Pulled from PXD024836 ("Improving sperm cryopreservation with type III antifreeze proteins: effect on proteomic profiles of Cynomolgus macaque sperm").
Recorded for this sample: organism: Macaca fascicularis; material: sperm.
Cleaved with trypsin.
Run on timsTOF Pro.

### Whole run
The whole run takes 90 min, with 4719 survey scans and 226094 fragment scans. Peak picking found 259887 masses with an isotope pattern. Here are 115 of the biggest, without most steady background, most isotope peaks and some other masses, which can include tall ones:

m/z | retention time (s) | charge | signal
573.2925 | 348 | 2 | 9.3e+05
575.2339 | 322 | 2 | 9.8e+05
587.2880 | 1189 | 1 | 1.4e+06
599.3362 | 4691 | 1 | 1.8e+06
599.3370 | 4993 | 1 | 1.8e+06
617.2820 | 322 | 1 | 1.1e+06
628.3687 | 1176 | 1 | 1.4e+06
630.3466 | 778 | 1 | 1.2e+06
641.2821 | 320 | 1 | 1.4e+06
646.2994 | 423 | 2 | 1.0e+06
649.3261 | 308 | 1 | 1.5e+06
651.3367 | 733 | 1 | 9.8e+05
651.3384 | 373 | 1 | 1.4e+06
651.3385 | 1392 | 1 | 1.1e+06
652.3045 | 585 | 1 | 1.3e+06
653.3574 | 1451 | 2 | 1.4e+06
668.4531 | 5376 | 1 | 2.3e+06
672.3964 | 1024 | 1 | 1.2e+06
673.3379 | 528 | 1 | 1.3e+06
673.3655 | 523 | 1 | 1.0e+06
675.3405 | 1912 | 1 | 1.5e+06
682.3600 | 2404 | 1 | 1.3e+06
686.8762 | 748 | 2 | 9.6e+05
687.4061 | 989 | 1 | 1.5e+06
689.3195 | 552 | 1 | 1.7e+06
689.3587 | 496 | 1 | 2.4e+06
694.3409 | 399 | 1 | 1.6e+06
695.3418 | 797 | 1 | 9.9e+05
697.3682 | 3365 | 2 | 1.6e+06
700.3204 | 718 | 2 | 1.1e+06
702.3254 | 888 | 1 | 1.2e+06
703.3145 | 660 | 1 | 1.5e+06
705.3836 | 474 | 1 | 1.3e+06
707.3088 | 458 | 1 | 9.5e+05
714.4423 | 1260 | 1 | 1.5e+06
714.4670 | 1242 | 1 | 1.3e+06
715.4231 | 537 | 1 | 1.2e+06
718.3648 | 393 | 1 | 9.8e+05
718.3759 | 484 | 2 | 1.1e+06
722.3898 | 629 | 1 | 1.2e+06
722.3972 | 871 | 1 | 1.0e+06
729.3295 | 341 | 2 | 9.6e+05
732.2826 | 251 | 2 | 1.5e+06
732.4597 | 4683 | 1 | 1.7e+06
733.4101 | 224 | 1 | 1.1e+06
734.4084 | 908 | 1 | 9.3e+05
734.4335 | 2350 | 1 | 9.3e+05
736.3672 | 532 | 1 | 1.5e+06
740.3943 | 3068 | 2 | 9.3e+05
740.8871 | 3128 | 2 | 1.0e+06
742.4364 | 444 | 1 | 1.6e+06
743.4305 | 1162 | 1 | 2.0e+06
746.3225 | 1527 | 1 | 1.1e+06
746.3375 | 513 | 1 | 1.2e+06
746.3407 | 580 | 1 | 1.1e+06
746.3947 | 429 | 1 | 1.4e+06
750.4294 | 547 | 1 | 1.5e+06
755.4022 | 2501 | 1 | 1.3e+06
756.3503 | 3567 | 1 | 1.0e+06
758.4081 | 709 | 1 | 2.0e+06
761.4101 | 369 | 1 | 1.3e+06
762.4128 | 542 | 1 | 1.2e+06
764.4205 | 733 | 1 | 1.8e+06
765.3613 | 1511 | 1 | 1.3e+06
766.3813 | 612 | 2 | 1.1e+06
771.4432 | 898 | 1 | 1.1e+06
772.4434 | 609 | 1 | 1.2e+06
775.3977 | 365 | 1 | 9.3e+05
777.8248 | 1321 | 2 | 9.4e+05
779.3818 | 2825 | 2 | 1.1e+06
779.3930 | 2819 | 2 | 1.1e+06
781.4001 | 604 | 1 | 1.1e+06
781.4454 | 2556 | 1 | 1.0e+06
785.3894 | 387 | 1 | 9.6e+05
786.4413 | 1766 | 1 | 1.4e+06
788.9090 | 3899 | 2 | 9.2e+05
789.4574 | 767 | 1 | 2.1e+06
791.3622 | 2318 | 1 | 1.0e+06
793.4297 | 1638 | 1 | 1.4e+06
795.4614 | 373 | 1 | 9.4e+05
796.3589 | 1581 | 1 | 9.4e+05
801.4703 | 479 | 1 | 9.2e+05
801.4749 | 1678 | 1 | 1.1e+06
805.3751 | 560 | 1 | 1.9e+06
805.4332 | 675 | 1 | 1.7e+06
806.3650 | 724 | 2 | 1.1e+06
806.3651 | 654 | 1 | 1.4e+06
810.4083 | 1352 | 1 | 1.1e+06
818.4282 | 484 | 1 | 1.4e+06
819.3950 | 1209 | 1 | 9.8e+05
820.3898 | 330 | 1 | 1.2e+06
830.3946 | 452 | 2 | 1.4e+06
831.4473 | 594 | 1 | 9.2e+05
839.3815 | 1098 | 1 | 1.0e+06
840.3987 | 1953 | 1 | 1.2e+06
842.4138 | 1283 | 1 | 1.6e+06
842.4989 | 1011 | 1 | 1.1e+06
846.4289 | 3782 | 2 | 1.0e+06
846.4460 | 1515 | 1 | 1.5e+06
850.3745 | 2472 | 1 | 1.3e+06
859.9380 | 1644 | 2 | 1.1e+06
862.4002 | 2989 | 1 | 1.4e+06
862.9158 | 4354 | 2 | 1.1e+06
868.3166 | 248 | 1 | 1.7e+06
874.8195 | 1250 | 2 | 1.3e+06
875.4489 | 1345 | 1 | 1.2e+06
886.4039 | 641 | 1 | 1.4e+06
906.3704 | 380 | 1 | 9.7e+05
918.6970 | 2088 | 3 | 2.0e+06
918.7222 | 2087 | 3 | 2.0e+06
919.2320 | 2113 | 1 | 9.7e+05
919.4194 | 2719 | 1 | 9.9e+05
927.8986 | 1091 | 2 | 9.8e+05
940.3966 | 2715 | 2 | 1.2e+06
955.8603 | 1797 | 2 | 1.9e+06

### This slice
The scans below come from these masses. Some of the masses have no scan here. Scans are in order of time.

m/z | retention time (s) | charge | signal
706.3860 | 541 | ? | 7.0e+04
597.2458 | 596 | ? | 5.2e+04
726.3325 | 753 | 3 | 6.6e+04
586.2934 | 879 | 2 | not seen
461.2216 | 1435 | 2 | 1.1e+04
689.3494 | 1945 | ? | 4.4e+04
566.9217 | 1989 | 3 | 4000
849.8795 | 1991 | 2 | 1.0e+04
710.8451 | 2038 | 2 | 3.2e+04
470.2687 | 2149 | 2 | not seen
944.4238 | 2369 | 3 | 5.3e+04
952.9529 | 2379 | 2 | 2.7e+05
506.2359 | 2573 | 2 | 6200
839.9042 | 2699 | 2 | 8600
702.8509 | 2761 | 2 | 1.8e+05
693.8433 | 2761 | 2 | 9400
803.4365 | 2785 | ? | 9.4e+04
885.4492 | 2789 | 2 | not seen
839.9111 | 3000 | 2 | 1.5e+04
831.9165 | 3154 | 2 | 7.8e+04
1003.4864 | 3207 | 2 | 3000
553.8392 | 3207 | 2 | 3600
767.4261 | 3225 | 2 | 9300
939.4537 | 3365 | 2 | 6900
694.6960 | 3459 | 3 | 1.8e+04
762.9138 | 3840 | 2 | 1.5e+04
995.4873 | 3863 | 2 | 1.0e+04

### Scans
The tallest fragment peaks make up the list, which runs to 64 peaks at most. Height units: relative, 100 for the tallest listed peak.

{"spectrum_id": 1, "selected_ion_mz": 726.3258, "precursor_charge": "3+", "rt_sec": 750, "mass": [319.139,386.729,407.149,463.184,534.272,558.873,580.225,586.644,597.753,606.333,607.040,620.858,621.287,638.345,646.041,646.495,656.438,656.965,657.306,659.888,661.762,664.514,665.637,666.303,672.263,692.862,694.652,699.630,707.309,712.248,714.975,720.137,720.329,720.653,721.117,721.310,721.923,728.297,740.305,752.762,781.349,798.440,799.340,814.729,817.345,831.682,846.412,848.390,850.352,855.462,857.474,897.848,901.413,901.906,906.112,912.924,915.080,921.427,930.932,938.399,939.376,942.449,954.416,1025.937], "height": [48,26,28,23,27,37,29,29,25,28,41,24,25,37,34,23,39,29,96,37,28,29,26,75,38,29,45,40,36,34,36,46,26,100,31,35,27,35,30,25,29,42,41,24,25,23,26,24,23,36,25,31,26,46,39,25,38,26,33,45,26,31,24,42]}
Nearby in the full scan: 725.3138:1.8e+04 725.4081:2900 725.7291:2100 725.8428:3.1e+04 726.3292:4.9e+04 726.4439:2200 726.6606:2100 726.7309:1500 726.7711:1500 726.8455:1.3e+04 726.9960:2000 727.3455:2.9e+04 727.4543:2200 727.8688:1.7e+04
Interpreted peaks:
319.139 y2 +HY
463.184 y4 +SG
938.399 y9
661.762 y13^2+
798.440 b9
855.462 b10 +G
534.272 b12^2+ +PD
901.413 b20^2+
720.329 precursor-H2O^3+
720.653 precursor-NH3^3+
ID: KGSSGKPGVGPDGDFSSPGSGHY
Reliability: 0.80
Could also be: another sequence or form, 0.20

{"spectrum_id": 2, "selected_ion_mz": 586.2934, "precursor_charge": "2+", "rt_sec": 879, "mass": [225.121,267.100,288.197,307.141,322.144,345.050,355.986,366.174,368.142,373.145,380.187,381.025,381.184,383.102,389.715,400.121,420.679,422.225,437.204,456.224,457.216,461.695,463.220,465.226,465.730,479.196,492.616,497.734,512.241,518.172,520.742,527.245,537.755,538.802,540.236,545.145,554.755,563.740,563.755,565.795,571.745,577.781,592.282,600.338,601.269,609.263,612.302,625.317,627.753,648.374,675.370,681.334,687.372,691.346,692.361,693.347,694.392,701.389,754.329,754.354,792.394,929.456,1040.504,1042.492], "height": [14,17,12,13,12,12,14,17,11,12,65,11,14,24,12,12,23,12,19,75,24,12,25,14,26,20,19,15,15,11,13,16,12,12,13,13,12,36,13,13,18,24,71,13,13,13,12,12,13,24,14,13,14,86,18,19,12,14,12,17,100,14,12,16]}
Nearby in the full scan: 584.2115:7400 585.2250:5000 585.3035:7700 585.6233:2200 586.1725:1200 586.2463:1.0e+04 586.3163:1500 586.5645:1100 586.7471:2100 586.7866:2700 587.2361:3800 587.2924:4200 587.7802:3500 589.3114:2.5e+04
Interpreted peaks:
479.196 y4
592.282 y5 +L
691.346 y6 +V
792.394 y7 +T
929.456 y8 +H
465.226 y8^2+
380.187 b3 +LEH
456.224 y8-H2O^2+
520.742 y9-H2O^2+
225.121 b2-H2O
463.220 b4-H2O
675.370 b6-H2O
577.781 precursor-NH3^2+
ID: LEHTVLC(cam)GSR
Reliability: 0.99

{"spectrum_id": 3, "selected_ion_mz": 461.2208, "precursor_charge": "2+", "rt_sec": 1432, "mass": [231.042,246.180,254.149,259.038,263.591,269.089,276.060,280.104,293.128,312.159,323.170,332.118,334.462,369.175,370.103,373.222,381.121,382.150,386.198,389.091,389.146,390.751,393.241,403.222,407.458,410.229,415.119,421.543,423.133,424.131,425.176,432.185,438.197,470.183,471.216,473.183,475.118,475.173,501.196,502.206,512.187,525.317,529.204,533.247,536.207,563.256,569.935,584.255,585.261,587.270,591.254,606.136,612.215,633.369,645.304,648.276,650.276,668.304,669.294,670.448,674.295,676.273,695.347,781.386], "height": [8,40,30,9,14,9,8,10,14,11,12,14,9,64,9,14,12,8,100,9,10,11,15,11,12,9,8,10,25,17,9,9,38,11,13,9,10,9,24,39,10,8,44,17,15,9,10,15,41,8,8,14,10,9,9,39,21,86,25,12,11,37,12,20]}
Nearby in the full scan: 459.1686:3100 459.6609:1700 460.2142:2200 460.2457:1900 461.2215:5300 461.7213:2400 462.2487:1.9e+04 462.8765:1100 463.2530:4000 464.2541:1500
Interpreted peaks:
246.180 y2 +VK
668.304 y5 +DC(cam)F
781.386 y6 +L
254.149 b3 +GT(-h2o)L
369.175 b4 +D
529.204 b5 +C(cam)
676.273 b6 +F
648.276 a6
389.146 LDC(cam) internal
423.133 DC(cam)F internal
ID: GT(-h2o)LDC(cam)FVK
Reliability: 0.90

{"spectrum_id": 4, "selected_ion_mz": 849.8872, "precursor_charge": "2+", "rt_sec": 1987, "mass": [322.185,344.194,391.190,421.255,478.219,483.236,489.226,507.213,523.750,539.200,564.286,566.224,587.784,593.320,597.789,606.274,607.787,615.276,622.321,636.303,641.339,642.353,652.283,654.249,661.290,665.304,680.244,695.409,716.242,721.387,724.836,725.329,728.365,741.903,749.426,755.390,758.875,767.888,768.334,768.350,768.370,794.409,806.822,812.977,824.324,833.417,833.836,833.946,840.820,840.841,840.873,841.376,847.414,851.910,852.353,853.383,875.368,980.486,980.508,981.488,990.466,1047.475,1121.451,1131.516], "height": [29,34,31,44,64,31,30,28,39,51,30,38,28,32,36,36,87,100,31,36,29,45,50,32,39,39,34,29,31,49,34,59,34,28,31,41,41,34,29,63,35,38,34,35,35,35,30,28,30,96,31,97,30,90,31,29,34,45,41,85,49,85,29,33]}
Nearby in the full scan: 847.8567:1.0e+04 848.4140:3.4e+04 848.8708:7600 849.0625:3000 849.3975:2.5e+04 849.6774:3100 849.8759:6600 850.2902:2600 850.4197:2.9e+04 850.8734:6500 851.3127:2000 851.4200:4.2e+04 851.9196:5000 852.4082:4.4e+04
Interpreted peaks:
391.190 y3 +TDR
478.219 y4 +S
615.276 y5 +H
728.365 y6 +L
990.466 y8 +DF
1047.475 y9 +G
724.836 y13^2+
768.350 y14^2+ +S
539.200 b5
652.283 b6 +I
824.324 b8 +GD
840.873 precursor-H2O^2+
841.376 precursor-NH3^2+
ID: YSSSNIGDFLHSTDR
Reliability: 0.99

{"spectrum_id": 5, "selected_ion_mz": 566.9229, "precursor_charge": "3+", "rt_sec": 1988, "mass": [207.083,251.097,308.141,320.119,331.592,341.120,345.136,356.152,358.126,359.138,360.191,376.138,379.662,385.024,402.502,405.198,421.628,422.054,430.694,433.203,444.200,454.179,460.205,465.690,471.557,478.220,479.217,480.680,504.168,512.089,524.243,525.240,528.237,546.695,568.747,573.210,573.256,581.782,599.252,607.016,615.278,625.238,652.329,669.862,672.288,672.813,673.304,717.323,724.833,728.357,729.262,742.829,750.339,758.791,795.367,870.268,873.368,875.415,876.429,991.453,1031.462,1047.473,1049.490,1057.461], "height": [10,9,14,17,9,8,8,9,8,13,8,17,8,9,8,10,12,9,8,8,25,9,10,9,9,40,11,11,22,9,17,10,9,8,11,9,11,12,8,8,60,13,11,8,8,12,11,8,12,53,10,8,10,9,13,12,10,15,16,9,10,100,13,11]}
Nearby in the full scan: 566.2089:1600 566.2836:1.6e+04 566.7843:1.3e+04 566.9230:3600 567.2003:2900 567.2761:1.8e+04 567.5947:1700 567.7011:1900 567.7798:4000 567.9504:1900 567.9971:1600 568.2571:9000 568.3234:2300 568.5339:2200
The same neutral mass as scan 4, at another charge and at about the same time. The peaks in common include that scan's y4, y5, y6, y9 and y13^2+.
Interpreted peaks:
478.220 y4
615.278 y5 +H
308.141 y5^2+
728.357 y6 +L
1047.473 y9 +GDF
524.243 y9^2+
724.833 y13^2+
251.097 b2 +YS
460.205 y4-H2O
320.119 b3-H2O
433.203 IGDF internal
ID: YSSSNIGDFLHSTDR
Reliability: 0.90

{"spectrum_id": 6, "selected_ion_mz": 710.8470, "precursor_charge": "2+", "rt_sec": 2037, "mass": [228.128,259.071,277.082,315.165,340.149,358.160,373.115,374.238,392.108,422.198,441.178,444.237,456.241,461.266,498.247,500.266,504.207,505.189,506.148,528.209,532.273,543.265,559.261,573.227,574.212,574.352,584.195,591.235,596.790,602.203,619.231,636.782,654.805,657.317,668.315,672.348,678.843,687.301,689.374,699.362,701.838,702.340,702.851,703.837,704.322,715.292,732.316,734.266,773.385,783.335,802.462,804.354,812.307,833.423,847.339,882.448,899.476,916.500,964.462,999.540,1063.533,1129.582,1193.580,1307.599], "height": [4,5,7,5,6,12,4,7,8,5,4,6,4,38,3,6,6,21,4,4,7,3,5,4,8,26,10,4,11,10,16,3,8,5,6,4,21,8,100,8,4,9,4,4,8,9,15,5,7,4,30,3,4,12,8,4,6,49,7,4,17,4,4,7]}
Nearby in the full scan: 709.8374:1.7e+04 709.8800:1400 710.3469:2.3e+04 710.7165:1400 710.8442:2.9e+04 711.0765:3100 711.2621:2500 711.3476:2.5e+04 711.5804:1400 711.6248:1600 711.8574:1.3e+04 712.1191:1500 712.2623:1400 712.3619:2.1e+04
Interpreted peaks:
374.238 y3 +NIK
461.266 y4 +S
574.352 y5 +I
689.374 y6 +D
802.462 y7 +I
916.500 y8 +N
1063.533 y9 +M(ox)
532.273 y9^2+
596.790 y10^2+ +E
1307.599 y11 +D
358.160 b3 +LDE
505.189 b4 +M(ox)
619.231 b5 +N
732.316 b6 +I
847.339 b7 +D
444.237 y4-NH3
672.348 y6-NH3
899.476 y8-NH3
999.540 y9-CH4SO
340.149 b3-H2O
602.203 b5-NH3
668.315 b6-CH4SO
715.292 b6-NH3
591.235 a5
704.322 a6
678.843 precursor-CH4SO^2+
701.838 precursor-H2O^2+
259.071 EM(ox)-H2O internal
277.082 EM(ox) internal
315.165 ISN internal
392.108 DEM(ox) internal
456.241 NIDI internal
504.207 EM(ox)NI internal
506.148 DEM(ox)N internal
ID: LDEM(ox)NIDISNIK
Reliability: 0.99

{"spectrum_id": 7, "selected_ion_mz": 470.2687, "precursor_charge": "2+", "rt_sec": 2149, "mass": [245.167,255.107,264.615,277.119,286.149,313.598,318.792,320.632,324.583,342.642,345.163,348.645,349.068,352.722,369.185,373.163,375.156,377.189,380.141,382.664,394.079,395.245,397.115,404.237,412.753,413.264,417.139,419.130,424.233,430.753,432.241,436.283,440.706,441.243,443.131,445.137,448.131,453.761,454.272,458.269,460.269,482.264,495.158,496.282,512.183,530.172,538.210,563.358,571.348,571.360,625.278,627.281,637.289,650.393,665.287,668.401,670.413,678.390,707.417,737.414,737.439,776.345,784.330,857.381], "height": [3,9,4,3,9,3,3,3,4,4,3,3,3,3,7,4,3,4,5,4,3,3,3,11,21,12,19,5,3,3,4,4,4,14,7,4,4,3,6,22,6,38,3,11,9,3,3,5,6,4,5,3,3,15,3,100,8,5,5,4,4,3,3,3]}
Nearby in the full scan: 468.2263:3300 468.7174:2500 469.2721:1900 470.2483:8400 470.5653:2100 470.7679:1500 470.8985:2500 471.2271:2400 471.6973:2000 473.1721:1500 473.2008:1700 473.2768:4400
Interpreted peaks:
458.269 y4
571.360 y5 +L
668.401 y6 +P
412.753 y7^2+ +R
369.185 b3 +DRP
482.264 b4 +L
678.390 b6 +PV
441.243 y4-NH3
650.393 y6-H2O
404.237 y7-NH3^2+
255.107 b2-NH3
454.272 a4
ID: DRPLPVSR
Reliability: 0.99

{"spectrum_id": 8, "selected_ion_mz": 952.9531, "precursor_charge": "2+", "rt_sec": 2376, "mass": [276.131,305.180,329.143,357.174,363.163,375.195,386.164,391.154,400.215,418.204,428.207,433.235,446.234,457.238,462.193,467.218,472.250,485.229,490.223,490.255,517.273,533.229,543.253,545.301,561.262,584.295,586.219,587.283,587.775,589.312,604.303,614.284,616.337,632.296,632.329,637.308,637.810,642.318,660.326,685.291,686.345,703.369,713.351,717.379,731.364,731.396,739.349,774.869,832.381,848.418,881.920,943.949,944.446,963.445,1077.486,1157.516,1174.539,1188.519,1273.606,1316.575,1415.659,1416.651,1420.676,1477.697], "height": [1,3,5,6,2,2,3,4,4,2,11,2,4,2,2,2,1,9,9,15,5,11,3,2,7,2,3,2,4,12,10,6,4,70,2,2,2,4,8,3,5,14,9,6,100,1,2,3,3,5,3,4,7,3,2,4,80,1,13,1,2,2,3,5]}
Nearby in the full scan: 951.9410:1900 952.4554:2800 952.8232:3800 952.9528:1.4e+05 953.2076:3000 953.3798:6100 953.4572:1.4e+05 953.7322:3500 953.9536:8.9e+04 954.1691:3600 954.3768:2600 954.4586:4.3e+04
Interpreted peaks:
305.180 y3 +TGK
433.235 y4 +Q
490.255 y5 +G
717.379 y7 +QV
848.418 y8 +M
963.445 y9 +D
1077.486 y10 +N
1174.539 y11 +P
587.775 y11^2+
1273.606 y12 +V
637.308 y12^2+
1420.676 y13 +F
1477.697 y14 +G
739.349 y14^2+
774.869 y15^2+ +A
832.381 y16^2+ +D
881.920 y17^2+ +V
357.174 b4
428.207 b5 +A
485.229 b6 +G
632.296 b7 +F
731.364 b8 +V
1188.519 b12
1316.575 b13 +Q
1415.659 b14 +V
472.250 y5-H2O
1157.516 y11-NH3
467.218 b6-H2O
614.284 b7-H2O
713.351 b8-H2O
400.215 a5
457.238 a6
604.303 a7
703.369 a8
943.949 precursor-H2O^2+
944.446 precursor-NH3^2+
276.131 AGF internal
391.154 DAGF internal
586.219 PNDMQ internal
685.291 PNDMQV internal
637.810 y12^2+ M+1
1416.651 b14 M+1
ID: AAVDAGFVPNDMQVGQTGK
Reliability: 0.99

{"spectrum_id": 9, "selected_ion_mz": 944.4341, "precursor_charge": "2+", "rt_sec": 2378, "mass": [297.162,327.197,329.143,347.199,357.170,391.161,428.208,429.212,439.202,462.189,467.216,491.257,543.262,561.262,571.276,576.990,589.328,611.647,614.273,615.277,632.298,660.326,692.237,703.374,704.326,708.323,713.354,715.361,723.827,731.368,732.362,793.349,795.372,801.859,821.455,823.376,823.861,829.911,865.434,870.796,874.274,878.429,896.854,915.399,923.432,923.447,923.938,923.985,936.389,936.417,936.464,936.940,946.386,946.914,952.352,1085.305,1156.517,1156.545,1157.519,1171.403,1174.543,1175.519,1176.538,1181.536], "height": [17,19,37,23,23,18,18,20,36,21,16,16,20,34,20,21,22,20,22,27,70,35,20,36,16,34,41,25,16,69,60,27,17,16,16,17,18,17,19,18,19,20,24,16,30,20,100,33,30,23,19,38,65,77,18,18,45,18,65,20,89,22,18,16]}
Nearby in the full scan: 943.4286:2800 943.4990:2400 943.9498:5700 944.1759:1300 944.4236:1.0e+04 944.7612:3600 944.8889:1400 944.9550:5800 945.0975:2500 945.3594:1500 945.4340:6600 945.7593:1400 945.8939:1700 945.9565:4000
Interpreted peaks:
589.328 y6
1157.519 y11
823.861 y16^2+
357.170 b4
428.208 b5 +A
632.298 b7 +GF
731.368 b8 +V
467.216 b6-H2O
713.354 b8-H2O
703.374 a8
ID: AAVDAGFVPN(-nh3)DMQVGQTGK
Reliability: 0.15
Could also be: AAVDAGFVPNDMQ(-nh3)VGQTGK, 0.10; another sequence or form, 0.75

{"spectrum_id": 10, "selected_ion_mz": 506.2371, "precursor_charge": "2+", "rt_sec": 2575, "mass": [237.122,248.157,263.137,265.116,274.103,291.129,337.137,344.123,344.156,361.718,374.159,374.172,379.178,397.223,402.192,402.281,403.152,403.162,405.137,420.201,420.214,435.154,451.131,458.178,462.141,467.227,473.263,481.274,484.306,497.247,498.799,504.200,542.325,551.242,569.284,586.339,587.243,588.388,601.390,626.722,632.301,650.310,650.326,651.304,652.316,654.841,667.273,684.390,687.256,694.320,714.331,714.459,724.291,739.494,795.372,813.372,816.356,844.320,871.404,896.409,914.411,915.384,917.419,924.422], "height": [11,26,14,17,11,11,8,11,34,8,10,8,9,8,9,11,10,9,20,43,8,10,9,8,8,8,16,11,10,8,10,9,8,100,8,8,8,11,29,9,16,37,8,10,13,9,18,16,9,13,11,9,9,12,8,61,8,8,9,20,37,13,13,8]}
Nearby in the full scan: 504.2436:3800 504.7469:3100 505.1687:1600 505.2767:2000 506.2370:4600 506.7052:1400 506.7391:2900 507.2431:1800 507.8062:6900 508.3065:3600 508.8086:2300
Interpreted peaks:
248.157 y2 +TK
420.214 y4 +GD
551.242 y5 +M
650.326 y6 +V
813.372 y7 +Y
914.411 y8 +T
402.192 y4-H2O
632.301 y6-H2O
795.372 y7-H2O
896.409 y8-H2O
344.156 b3-H2O
497.247 precursor-H2O^2+
274.103 GDT internal
403.162 VMGD internal
405.137 MGDT internal
ID: PTYVMGDTK
Reliability: 0.99

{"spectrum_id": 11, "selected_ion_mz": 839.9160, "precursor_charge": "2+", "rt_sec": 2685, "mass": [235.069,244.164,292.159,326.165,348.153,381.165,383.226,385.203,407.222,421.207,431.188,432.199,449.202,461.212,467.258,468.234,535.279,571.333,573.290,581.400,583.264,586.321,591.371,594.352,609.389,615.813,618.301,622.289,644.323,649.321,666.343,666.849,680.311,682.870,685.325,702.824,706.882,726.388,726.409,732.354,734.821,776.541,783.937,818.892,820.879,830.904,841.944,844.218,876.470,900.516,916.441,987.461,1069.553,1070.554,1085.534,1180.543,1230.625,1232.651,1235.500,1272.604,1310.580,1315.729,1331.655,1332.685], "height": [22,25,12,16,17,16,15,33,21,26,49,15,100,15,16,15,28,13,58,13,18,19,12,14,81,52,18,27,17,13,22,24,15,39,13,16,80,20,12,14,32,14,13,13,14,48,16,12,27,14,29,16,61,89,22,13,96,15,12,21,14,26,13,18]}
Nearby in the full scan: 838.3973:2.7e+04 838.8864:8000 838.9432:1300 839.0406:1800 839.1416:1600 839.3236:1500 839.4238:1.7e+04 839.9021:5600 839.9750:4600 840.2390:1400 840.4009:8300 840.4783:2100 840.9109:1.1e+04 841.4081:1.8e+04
Interpreted peaks:
244.164 y2 +PK
407.222 y3 +Y
876.470 y7
1230.625 y10 +PEQ
615.813 y10^2+
1331.655 y11 +T
666.343 y11^2+
235.069 b2 +M(ox)S
348.153 b3 +L
449.202 b4 +T
916.441 b8
1272.604 b11 +ENI
385.203 b4-CH4SO
431.188 b4-H2O
421.207 a4
830.904 precursor-H2O^2+
666.849 y11^2+ M+1
ID: M(ox)SLTPEQIENIYPK
Reliability: 0.90

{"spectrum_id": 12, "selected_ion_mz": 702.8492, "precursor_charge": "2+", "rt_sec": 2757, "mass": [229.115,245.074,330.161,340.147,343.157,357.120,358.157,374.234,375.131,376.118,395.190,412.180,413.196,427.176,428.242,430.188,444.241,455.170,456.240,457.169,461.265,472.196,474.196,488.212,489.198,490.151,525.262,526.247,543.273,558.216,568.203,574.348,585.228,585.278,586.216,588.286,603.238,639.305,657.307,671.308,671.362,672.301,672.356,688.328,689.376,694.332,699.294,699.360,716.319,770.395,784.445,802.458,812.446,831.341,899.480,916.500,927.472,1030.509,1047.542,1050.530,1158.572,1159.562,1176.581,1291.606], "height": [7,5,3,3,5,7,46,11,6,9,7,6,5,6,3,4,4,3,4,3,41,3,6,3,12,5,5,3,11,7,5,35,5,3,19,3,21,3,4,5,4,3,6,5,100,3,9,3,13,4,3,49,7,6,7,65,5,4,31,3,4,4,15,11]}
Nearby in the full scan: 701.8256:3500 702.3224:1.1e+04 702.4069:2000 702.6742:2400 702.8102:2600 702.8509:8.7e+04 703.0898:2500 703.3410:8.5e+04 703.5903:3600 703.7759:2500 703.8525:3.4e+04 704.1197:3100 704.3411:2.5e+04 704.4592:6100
Against scan 6, this peptide measures about 16.00 Da lighter. Shared peaks include scan 6's b3, y3, y4, y5, y6, y7 and y8. Moved by the same mass: that scan's b4 to 489.198, b5 to 603.238, b6 to 716.319, b7 to 831.341, y9 to 1047.542.
Interpreted peaks:
374.234 y3 +NIK
461.265 y4 +S
574.348 y5 +I
689.376 y6 +D
802.458 y7 +I
916.500 y8 +N
1047.542 y9 +M
1176.581 y10 +E
1291.606 y11 +D
229.115 b2 +LD
358.157 b3 +E
489.198 b4 +M
603.238 b5 +N
716.319 b6 +I
831.341 b7 +D
444.241 y4-NH3
671.362 y6-H2O
672.356 y6-NH3
784.445 y7-H2O
899.480 y8-NH3
1030.509 y9-NH3
1158.572 y10-H2O
1159.562 y10-NH3
340.147 b3-H2O
585.228 b5-H2O
586.216 b5-NH3
699.294 b6-NH3
330.161 a3
688.328 a6
694.332 precursor-NH3^2+
245.074 DE internal
343.157 NID internal
357.120 EMN-H2O internal
375.131 EMN internal
430.188 DISN internal
456.240 NIDI internal
474.196 MNID internal
488.212 EMNI internal
490.151 DEMN internal
ID: LDEMNIDISNIK
Reliability: 0.99

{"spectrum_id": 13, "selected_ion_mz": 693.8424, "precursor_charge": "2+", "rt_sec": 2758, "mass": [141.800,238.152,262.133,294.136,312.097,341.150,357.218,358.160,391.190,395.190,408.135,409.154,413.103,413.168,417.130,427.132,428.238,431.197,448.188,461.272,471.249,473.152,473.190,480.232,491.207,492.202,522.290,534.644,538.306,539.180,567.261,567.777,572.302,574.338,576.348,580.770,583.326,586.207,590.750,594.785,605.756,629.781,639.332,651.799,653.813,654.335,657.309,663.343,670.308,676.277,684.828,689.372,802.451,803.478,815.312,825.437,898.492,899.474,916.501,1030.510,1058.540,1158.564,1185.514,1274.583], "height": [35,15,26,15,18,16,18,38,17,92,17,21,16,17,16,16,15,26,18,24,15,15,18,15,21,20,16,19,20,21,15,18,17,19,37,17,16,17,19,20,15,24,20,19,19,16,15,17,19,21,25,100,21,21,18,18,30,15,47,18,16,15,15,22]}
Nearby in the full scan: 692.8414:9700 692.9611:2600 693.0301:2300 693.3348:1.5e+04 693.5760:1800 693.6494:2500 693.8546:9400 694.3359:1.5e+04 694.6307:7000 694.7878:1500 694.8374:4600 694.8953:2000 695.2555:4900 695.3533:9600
Interpreted peaks: no assignments
ID: not identified

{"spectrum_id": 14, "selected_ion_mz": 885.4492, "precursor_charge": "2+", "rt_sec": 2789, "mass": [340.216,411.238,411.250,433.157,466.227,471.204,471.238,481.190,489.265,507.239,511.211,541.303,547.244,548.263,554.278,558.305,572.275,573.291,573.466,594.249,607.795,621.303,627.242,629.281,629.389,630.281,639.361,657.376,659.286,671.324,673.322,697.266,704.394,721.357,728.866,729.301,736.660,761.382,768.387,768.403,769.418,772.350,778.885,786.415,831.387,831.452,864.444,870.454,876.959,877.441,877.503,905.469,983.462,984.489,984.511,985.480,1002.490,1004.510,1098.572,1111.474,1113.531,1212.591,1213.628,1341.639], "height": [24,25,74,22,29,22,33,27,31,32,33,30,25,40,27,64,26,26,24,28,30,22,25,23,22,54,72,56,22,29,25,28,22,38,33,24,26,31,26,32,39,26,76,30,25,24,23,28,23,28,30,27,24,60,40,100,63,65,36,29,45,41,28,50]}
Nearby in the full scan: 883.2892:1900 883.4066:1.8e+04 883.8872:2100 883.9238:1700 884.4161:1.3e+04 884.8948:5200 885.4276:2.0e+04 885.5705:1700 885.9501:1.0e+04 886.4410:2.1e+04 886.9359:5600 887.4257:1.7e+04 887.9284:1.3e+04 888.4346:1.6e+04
Interpreted peaks:
489.265 y4
984.489 y9
1113.531 y10 +E
1212.591 y11 +V
1341.639 y12 +E
671.324 y12^2+
558.305 b5
657.376 b6 +V
786.415 b7 +E
548.263 y10-H2O^2+
639.361 b6-H2O
768.403 b7-H2O
471.238 LEVE internal
ID: TITLEVEPSDT(-h2o)IENVK
Reliability: 0.15
Could also be: TITLEVEPS(-h2o)DTIENVK, 0.10; TITLEVEPSD(-h2o)TIENVK, 0.10; another sequence or form, 0.65

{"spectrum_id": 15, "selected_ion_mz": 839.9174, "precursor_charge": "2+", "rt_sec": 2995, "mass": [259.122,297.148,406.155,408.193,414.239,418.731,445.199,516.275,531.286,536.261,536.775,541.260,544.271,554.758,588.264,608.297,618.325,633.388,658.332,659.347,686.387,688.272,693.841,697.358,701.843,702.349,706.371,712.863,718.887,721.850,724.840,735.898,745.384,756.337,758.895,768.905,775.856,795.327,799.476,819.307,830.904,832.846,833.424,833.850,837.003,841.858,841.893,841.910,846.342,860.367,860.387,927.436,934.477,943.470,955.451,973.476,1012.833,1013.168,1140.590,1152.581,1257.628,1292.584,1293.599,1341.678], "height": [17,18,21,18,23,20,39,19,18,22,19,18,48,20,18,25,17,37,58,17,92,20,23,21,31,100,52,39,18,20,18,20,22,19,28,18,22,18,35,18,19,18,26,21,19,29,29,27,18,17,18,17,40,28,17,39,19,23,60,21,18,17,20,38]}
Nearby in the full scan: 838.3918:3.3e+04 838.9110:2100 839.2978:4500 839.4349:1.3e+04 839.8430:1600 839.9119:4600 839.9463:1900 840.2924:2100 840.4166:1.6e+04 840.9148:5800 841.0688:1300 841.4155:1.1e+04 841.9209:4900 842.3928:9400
Interpreted peaks:
706.371 y6
934.477 y8 +DI
658.332 y11^2+ +PFH
701.843 y12^2+ +S
608.297 b5
860.387 b7 +HD
973.476 b8 +I
955.451 b8-H2O
830.904 precursor-H2O^2+
ID: YISPFHDIPIYADK
Reliability: 0.75
Could also be: another sequence or form, 0.25

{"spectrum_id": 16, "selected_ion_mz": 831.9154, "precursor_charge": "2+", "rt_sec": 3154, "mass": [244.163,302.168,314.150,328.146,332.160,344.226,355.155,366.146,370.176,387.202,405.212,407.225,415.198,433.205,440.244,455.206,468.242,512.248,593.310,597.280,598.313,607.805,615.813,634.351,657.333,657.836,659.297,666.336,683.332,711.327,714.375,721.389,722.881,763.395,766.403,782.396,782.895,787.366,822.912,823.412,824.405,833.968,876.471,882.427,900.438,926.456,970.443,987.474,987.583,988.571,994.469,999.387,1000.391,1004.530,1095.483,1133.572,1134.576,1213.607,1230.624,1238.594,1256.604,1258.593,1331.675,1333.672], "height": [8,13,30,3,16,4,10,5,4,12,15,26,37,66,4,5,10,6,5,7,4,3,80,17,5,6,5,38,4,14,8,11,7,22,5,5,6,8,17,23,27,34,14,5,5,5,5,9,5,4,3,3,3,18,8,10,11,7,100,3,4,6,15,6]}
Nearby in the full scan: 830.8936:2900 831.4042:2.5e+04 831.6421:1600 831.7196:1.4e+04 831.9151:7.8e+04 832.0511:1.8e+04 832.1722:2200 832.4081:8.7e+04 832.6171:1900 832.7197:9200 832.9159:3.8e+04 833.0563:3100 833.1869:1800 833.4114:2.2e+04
Compared with scan 11, the neutral mass is about 16.00 Da lighter. Shared peaks include that scan's y2, y3, y7, y10, y10^2+, y11 and y11^2+. Shifted by that mass: that scan's b3 to 332.160, b4 to 433.205, b8 to 900.438, b11 to 1256.604.
Interpreted peaks:
244.163 y2 +PK
407.225 y3 +Y
634.351 y5 +NI
763.395 y6 +E
876.471 y7 +I
1004.530 y8 +Q
1133.572 y9 +E
1230.624 y10 +P
615.813 y10^2+
1331.675 y11 +T
666.336 y11^2+
722.881 y12^2+ +L
766.403 y13^2+ +S
332.160 b3 +MSL
433.205 b4 +T
659.297 b6 +PE
787.366 b7 +Q
900.438 b8 +I
1256.604 b11 +ENI
1213.607 y10-NH3
657.333 y11-H2O^2+
657.836 y11-NH3^2+
714.375 y12-NH3^2+
314.150 b3-H2O
415.198 b4-H2O
512.248 b5-H2O
882.427 b8-H2O
1238.594 b11-H2O
405.212 a4
822.912 precursor-H2O^2+
823.412 precursor-NH3^2+
302.168 SLT internal
328.146 TPE internal
355.155 PEQ internal
468.242 PEQI internal
597.280 PEQIE internal
711.327 PEQIEN internal
1134.576 y9 M+1
ID: MSLTPEQIENIYPK
Reliability: 0.99

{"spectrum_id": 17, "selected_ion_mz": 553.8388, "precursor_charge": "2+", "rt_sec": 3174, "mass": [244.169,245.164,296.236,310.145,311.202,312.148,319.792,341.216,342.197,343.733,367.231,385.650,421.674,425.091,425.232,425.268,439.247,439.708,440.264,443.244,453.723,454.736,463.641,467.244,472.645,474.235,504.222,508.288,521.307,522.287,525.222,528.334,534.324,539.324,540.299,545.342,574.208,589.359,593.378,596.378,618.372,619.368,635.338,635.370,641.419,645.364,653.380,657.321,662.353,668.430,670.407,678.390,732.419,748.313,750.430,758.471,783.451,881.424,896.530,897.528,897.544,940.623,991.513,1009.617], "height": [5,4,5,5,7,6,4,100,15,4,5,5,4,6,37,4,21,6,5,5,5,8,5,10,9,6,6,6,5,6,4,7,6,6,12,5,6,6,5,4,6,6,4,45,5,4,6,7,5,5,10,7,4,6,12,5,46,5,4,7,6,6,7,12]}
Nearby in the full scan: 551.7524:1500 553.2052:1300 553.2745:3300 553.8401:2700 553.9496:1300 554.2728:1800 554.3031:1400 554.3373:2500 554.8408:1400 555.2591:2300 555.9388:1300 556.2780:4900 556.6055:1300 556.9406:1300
Interpreted peaks:
244.169 y2 +PK
341.216 y3 +P
668.430 y6 +LTI
783.451 y7 +D
896.530 y8 +I
1009.617 y9 +L
439.247 b4
653.380 b6 +LT
440.264 y8-NH3^2+
534.324 b5-H2O
635.370 b6-H2O
296.236 a3
545.342 precursor-NH3^2+
342.197 LID internal
425.268 LTIP internal
443.244 IDLT internal
ID: PLIDLTIPPK
Reliability: 0.98

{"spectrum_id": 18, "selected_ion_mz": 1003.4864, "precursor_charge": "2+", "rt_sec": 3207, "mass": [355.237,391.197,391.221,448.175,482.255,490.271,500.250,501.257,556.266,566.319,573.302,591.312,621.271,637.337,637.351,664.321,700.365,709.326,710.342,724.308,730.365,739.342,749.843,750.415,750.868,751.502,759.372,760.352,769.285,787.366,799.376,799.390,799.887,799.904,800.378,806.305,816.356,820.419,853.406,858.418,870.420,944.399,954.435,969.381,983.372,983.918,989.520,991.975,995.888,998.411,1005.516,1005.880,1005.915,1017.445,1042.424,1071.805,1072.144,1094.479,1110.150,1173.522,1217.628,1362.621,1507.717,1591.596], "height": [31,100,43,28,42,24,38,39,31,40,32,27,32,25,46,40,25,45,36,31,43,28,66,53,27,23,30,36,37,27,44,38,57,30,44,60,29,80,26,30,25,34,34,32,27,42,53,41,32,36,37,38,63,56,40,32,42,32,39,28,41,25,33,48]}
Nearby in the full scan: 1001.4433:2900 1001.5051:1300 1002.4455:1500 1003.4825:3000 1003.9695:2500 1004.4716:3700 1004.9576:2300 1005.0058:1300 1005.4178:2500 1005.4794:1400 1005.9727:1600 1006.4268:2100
Interpreted peaks:
391.197 y4
490.271 y5 +V
591.312 y6 +T
989.520 y10
500.250 b4
870.420 b7 +PSW
1017.445 b8 +M(ox)
573.302 y6-H2O
482.255 b4-H2O
853.406 b7-NH3
799.390 b14-H2O^2+
799.887 b14-NH3^2+
ID: NTQRPSWM(ox)PTTVTVPAGF
Reliability: 0.85
Could also be: another sequence or form, 0.15

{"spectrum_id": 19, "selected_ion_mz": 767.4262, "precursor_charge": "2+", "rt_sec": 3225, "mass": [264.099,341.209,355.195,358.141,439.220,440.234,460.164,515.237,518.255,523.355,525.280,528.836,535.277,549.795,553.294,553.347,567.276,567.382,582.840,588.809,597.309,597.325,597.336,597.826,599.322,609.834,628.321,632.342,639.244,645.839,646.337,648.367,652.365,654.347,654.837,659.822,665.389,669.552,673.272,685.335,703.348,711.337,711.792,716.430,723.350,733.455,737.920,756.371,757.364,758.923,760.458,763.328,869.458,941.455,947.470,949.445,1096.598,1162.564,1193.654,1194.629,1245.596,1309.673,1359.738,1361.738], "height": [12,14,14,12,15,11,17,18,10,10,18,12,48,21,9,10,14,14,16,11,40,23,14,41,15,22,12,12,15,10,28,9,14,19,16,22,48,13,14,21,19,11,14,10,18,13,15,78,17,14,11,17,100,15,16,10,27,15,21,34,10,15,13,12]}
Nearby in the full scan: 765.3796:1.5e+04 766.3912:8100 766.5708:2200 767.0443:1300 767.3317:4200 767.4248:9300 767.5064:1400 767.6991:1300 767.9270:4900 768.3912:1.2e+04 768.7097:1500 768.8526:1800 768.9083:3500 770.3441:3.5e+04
Interpreted peaks:
515.237 y4
628.321 y5 +I
685.335 y6 +G
756.371 y7 +A
869.458 y8 +L
1096.598 y10 +NL
1193.654 y11 +P
597.325 y11^2+
654.347 y12^2+ +N
665.389 b6
588.809 y11-NH3^2+
645.839 y12-NH3^2+
535.277 b5-NH3
648.367 b6-NH3
760.458 b7-H2O
758.923 precursor-NH3^2+
ID: LLNPNLLAGIHC(cam)AK
Reliability: 0.99

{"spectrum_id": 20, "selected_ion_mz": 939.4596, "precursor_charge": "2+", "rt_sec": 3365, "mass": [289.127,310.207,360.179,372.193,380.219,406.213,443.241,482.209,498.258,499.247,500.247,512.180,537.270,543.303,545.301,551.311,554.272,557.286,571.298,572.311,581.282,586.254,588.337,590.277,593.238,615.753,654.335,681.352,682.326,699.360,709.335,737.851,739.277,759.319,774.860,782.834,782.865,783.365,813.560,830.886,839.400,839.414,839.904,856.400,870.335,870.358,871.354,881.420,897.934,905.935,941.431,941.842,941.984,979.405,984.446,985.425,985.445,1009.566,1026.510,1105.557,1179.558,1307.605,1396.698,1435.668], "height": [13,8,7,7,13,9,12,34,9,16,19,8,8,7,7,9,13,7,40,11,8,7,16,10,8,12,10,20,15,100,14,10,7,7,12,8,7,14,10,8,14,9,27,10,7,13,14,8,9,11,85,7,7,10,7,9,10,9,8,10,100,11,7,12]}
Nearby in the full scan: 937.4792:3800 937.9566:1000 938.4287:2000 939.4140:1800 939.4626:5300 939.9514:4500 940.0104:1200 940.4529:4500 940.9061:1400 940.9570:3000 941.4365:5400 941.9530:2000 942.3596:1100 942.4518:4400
Interpreted peaks:
482.209 y3 +FC(cam)R
581.282 y4 +V
870.358 y6 +C(cam)E
1179.558 y9 +PVL
590.277 y9^2+
1307.605 y10 +Q
1435.668 y11 +Q
782.865 y12^2+ +E
839.414 y13^2+ +I
443.241 b4
571.298 b5 +Q
699.360 b6 +Q
1396.698 b12
709.335 y11-H2O^2+
830.886 y13-NH3^2+
554.272 b5-NH3
681.352 b6-H2O
682.326 b6-NH3
310.207 PVL internal
499.247 IEQQ internal
ID: TVIEQQPVLC(cam)EVFC(cam)R
Reliability: 0.99

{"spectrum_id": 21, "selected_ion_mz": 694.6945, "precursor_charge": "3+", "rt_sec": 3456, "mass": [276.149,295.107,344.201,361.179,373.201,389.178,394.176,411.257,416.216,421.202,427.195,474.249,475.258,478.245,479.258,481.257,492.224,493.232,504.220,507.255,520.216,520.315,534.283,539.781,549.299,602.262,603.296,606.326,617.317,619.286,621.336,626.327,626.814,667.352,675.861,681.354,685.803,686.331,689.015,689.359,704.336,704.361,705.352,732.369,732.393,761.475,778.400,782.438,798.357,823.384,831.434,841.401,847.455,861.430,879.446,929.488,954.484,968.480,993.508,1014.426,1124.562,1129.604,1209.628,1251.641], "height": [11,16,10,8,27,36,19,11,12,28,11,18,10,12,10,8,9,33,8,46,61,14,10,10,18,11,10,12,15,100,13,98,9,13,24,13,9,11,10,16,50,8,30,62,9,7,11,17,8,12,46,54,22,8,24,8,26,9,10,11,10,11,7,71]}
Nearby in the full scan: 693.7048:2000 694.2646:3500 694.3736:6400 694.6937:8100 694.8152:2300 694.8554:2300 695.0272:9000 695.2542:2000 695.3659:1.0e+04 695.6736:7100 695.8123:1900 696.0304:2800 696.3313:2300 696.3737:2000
Interpreted peaks: no assignments
ID: no confident match

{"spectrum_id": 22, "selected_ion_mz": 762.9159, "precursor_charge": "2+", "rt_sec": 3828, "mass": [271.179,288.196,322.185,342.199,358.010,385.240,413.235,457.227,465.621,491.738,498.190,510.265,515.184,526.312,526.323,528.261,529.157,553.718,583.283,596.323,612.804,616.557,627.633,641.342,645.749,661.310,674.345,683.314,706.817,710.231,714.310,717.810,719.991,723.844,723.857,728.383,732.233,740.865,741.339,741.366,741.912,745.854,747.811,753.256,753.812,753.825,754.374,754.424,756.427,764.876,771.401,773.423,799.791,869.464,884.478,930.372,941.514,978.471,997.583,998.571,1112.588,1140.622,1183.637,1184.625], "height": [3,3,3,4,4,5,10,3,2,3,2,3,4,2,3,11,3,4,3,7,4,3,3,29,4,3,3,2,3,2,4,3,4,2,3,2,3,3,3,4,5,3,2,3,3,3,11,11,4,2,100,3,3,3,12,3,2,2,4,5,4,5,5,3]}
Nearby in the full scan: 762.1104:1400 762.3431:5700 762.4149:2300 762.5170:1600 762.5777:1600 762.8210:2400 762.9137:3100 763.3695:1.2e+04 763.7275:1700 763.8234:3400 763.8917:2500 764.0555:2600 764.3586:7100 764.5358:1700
Interpreted peaks:
674.345 y5
771.401 y6 +P
884.478 y7 +I
997.583 y8 +L
1112.588 y9 +D
1183.637 y10 +A
342.199 b3 +DIL
413.235 b4 +A
528.261 b5 +D
641.342 b6 +L
754.424 b7 +I
754.374 y6-NH3
385.240 a4
ID: DILADLIPK(carb)EQAR
Reliability: 0.90

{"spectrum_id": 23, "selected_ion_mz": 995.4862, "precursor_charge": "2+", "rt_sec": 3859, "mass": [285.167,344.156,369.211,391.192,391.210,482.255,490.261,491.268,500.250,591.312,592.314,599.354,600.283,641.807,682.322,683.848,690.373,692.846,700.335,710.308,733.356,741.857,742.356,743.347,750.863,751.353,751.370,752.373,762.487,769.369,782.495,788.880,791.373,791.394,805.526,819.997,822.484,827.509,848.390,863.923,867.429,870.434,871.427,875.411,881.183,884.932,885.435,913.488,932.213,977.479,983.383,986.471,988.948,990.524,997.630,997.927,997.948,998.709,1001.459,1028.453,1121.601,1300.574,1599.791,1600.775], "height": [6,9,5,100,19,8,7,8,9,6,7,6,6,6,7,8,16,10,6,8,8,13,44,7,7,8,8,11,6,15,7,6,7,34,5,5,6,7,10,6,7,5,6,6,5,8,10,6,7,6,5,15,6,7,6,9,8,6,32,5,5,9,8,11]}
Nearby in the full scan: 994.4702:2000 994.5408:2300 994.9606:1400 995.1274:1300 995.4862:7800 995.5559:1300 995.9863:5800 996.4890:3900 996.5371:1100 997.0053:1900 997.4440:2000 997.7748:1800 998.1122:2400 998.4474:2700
Against scan 18, the neutral mass is about 16.00 Da lighter. Shared peaks include scan 18's b4, b7, y4, y5 and y6. Moved by the same mass: scan 18's b8 to 1001.459.
Interpreted peaks:
391.192 y4
490.261 y5 +V
591.312 y6 +T
690.373 y7 +V
344.156 b3 +NTQ
500.250 b4 +R
870.434 b7 +PSW
1001.459 b8 +M
600.283 b10^2+ +PT
700.335 b12^2+ +TV
750.863 b13^2+ +T
1599.791 b14 +V
482.255 b4-H2O
641.807 b11-H2O^2+
741.857 b13-H2O^2+
742.356 b13-NH3^2+
791.394 b14-H2O^2+
986.471 precursor-H2O^2+
285.167 QR internal
369.211 TVPA internal
751.370 b13^2+ M+1
ID: NTQRPSWMPTTVTVPAGF
Reliability: 0.99

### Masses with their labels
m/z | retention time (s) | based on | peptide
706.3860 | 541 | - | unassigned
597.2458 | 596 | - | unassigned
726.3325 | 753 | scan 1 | KGSSGKPGVGPDGDFSSPGSGHY (uncertain)
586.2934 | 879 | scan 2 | LEHTVLC(cam)GSR
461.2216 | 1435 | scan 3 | GT(-h2o)LDC(cam)FVK
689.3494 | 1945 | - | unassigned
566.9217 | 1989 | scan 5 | YSSSNIGDFLHSTDR
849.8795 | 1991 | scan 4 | YSSSNIGDFLHSTDR
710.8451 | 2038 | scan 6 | LDEM(ox)NIDISNIK
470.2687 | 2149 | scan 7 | DRPLPVSR
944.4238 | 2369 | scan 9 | AAVDAGFVPN(-nh3)DMQVGQTGK (only a guess)
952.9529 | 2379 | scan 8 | AAVDAGFVPNDMQVGQTGK
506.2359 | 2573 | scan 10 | PTYVMGDTK
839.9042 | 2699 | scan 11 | M(ox)SLTPEQIENIYPK
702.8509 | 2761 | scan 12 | LDEMNIDISNIK
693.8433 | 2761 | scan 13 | unassigned
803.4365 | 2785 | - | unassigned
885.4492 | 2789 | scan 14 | TITLEVEPSDT(-h2o)IENVK (only a guess)
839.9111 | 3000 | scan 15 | YISPFHDIPIYADK (uncertain)
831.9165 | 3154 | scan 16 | MSLTPEQIENIYPK
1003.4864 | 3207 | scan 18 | NTQRPSWM(ox)PTTVTVPAGF
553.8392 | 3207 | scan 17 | PLIDLTIPPK
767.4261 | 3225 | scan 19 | LLNPNLLAGIHC(cam)AK
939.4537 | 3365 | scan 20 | TVIEQQPVLC(cam)EVFC(cam)R
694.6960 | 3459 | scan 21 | unassigned
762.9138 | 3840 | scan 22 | DILADLIPK(carb)EQAR
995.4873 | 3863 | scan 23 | NTQRPSWMPTTVTVPAGF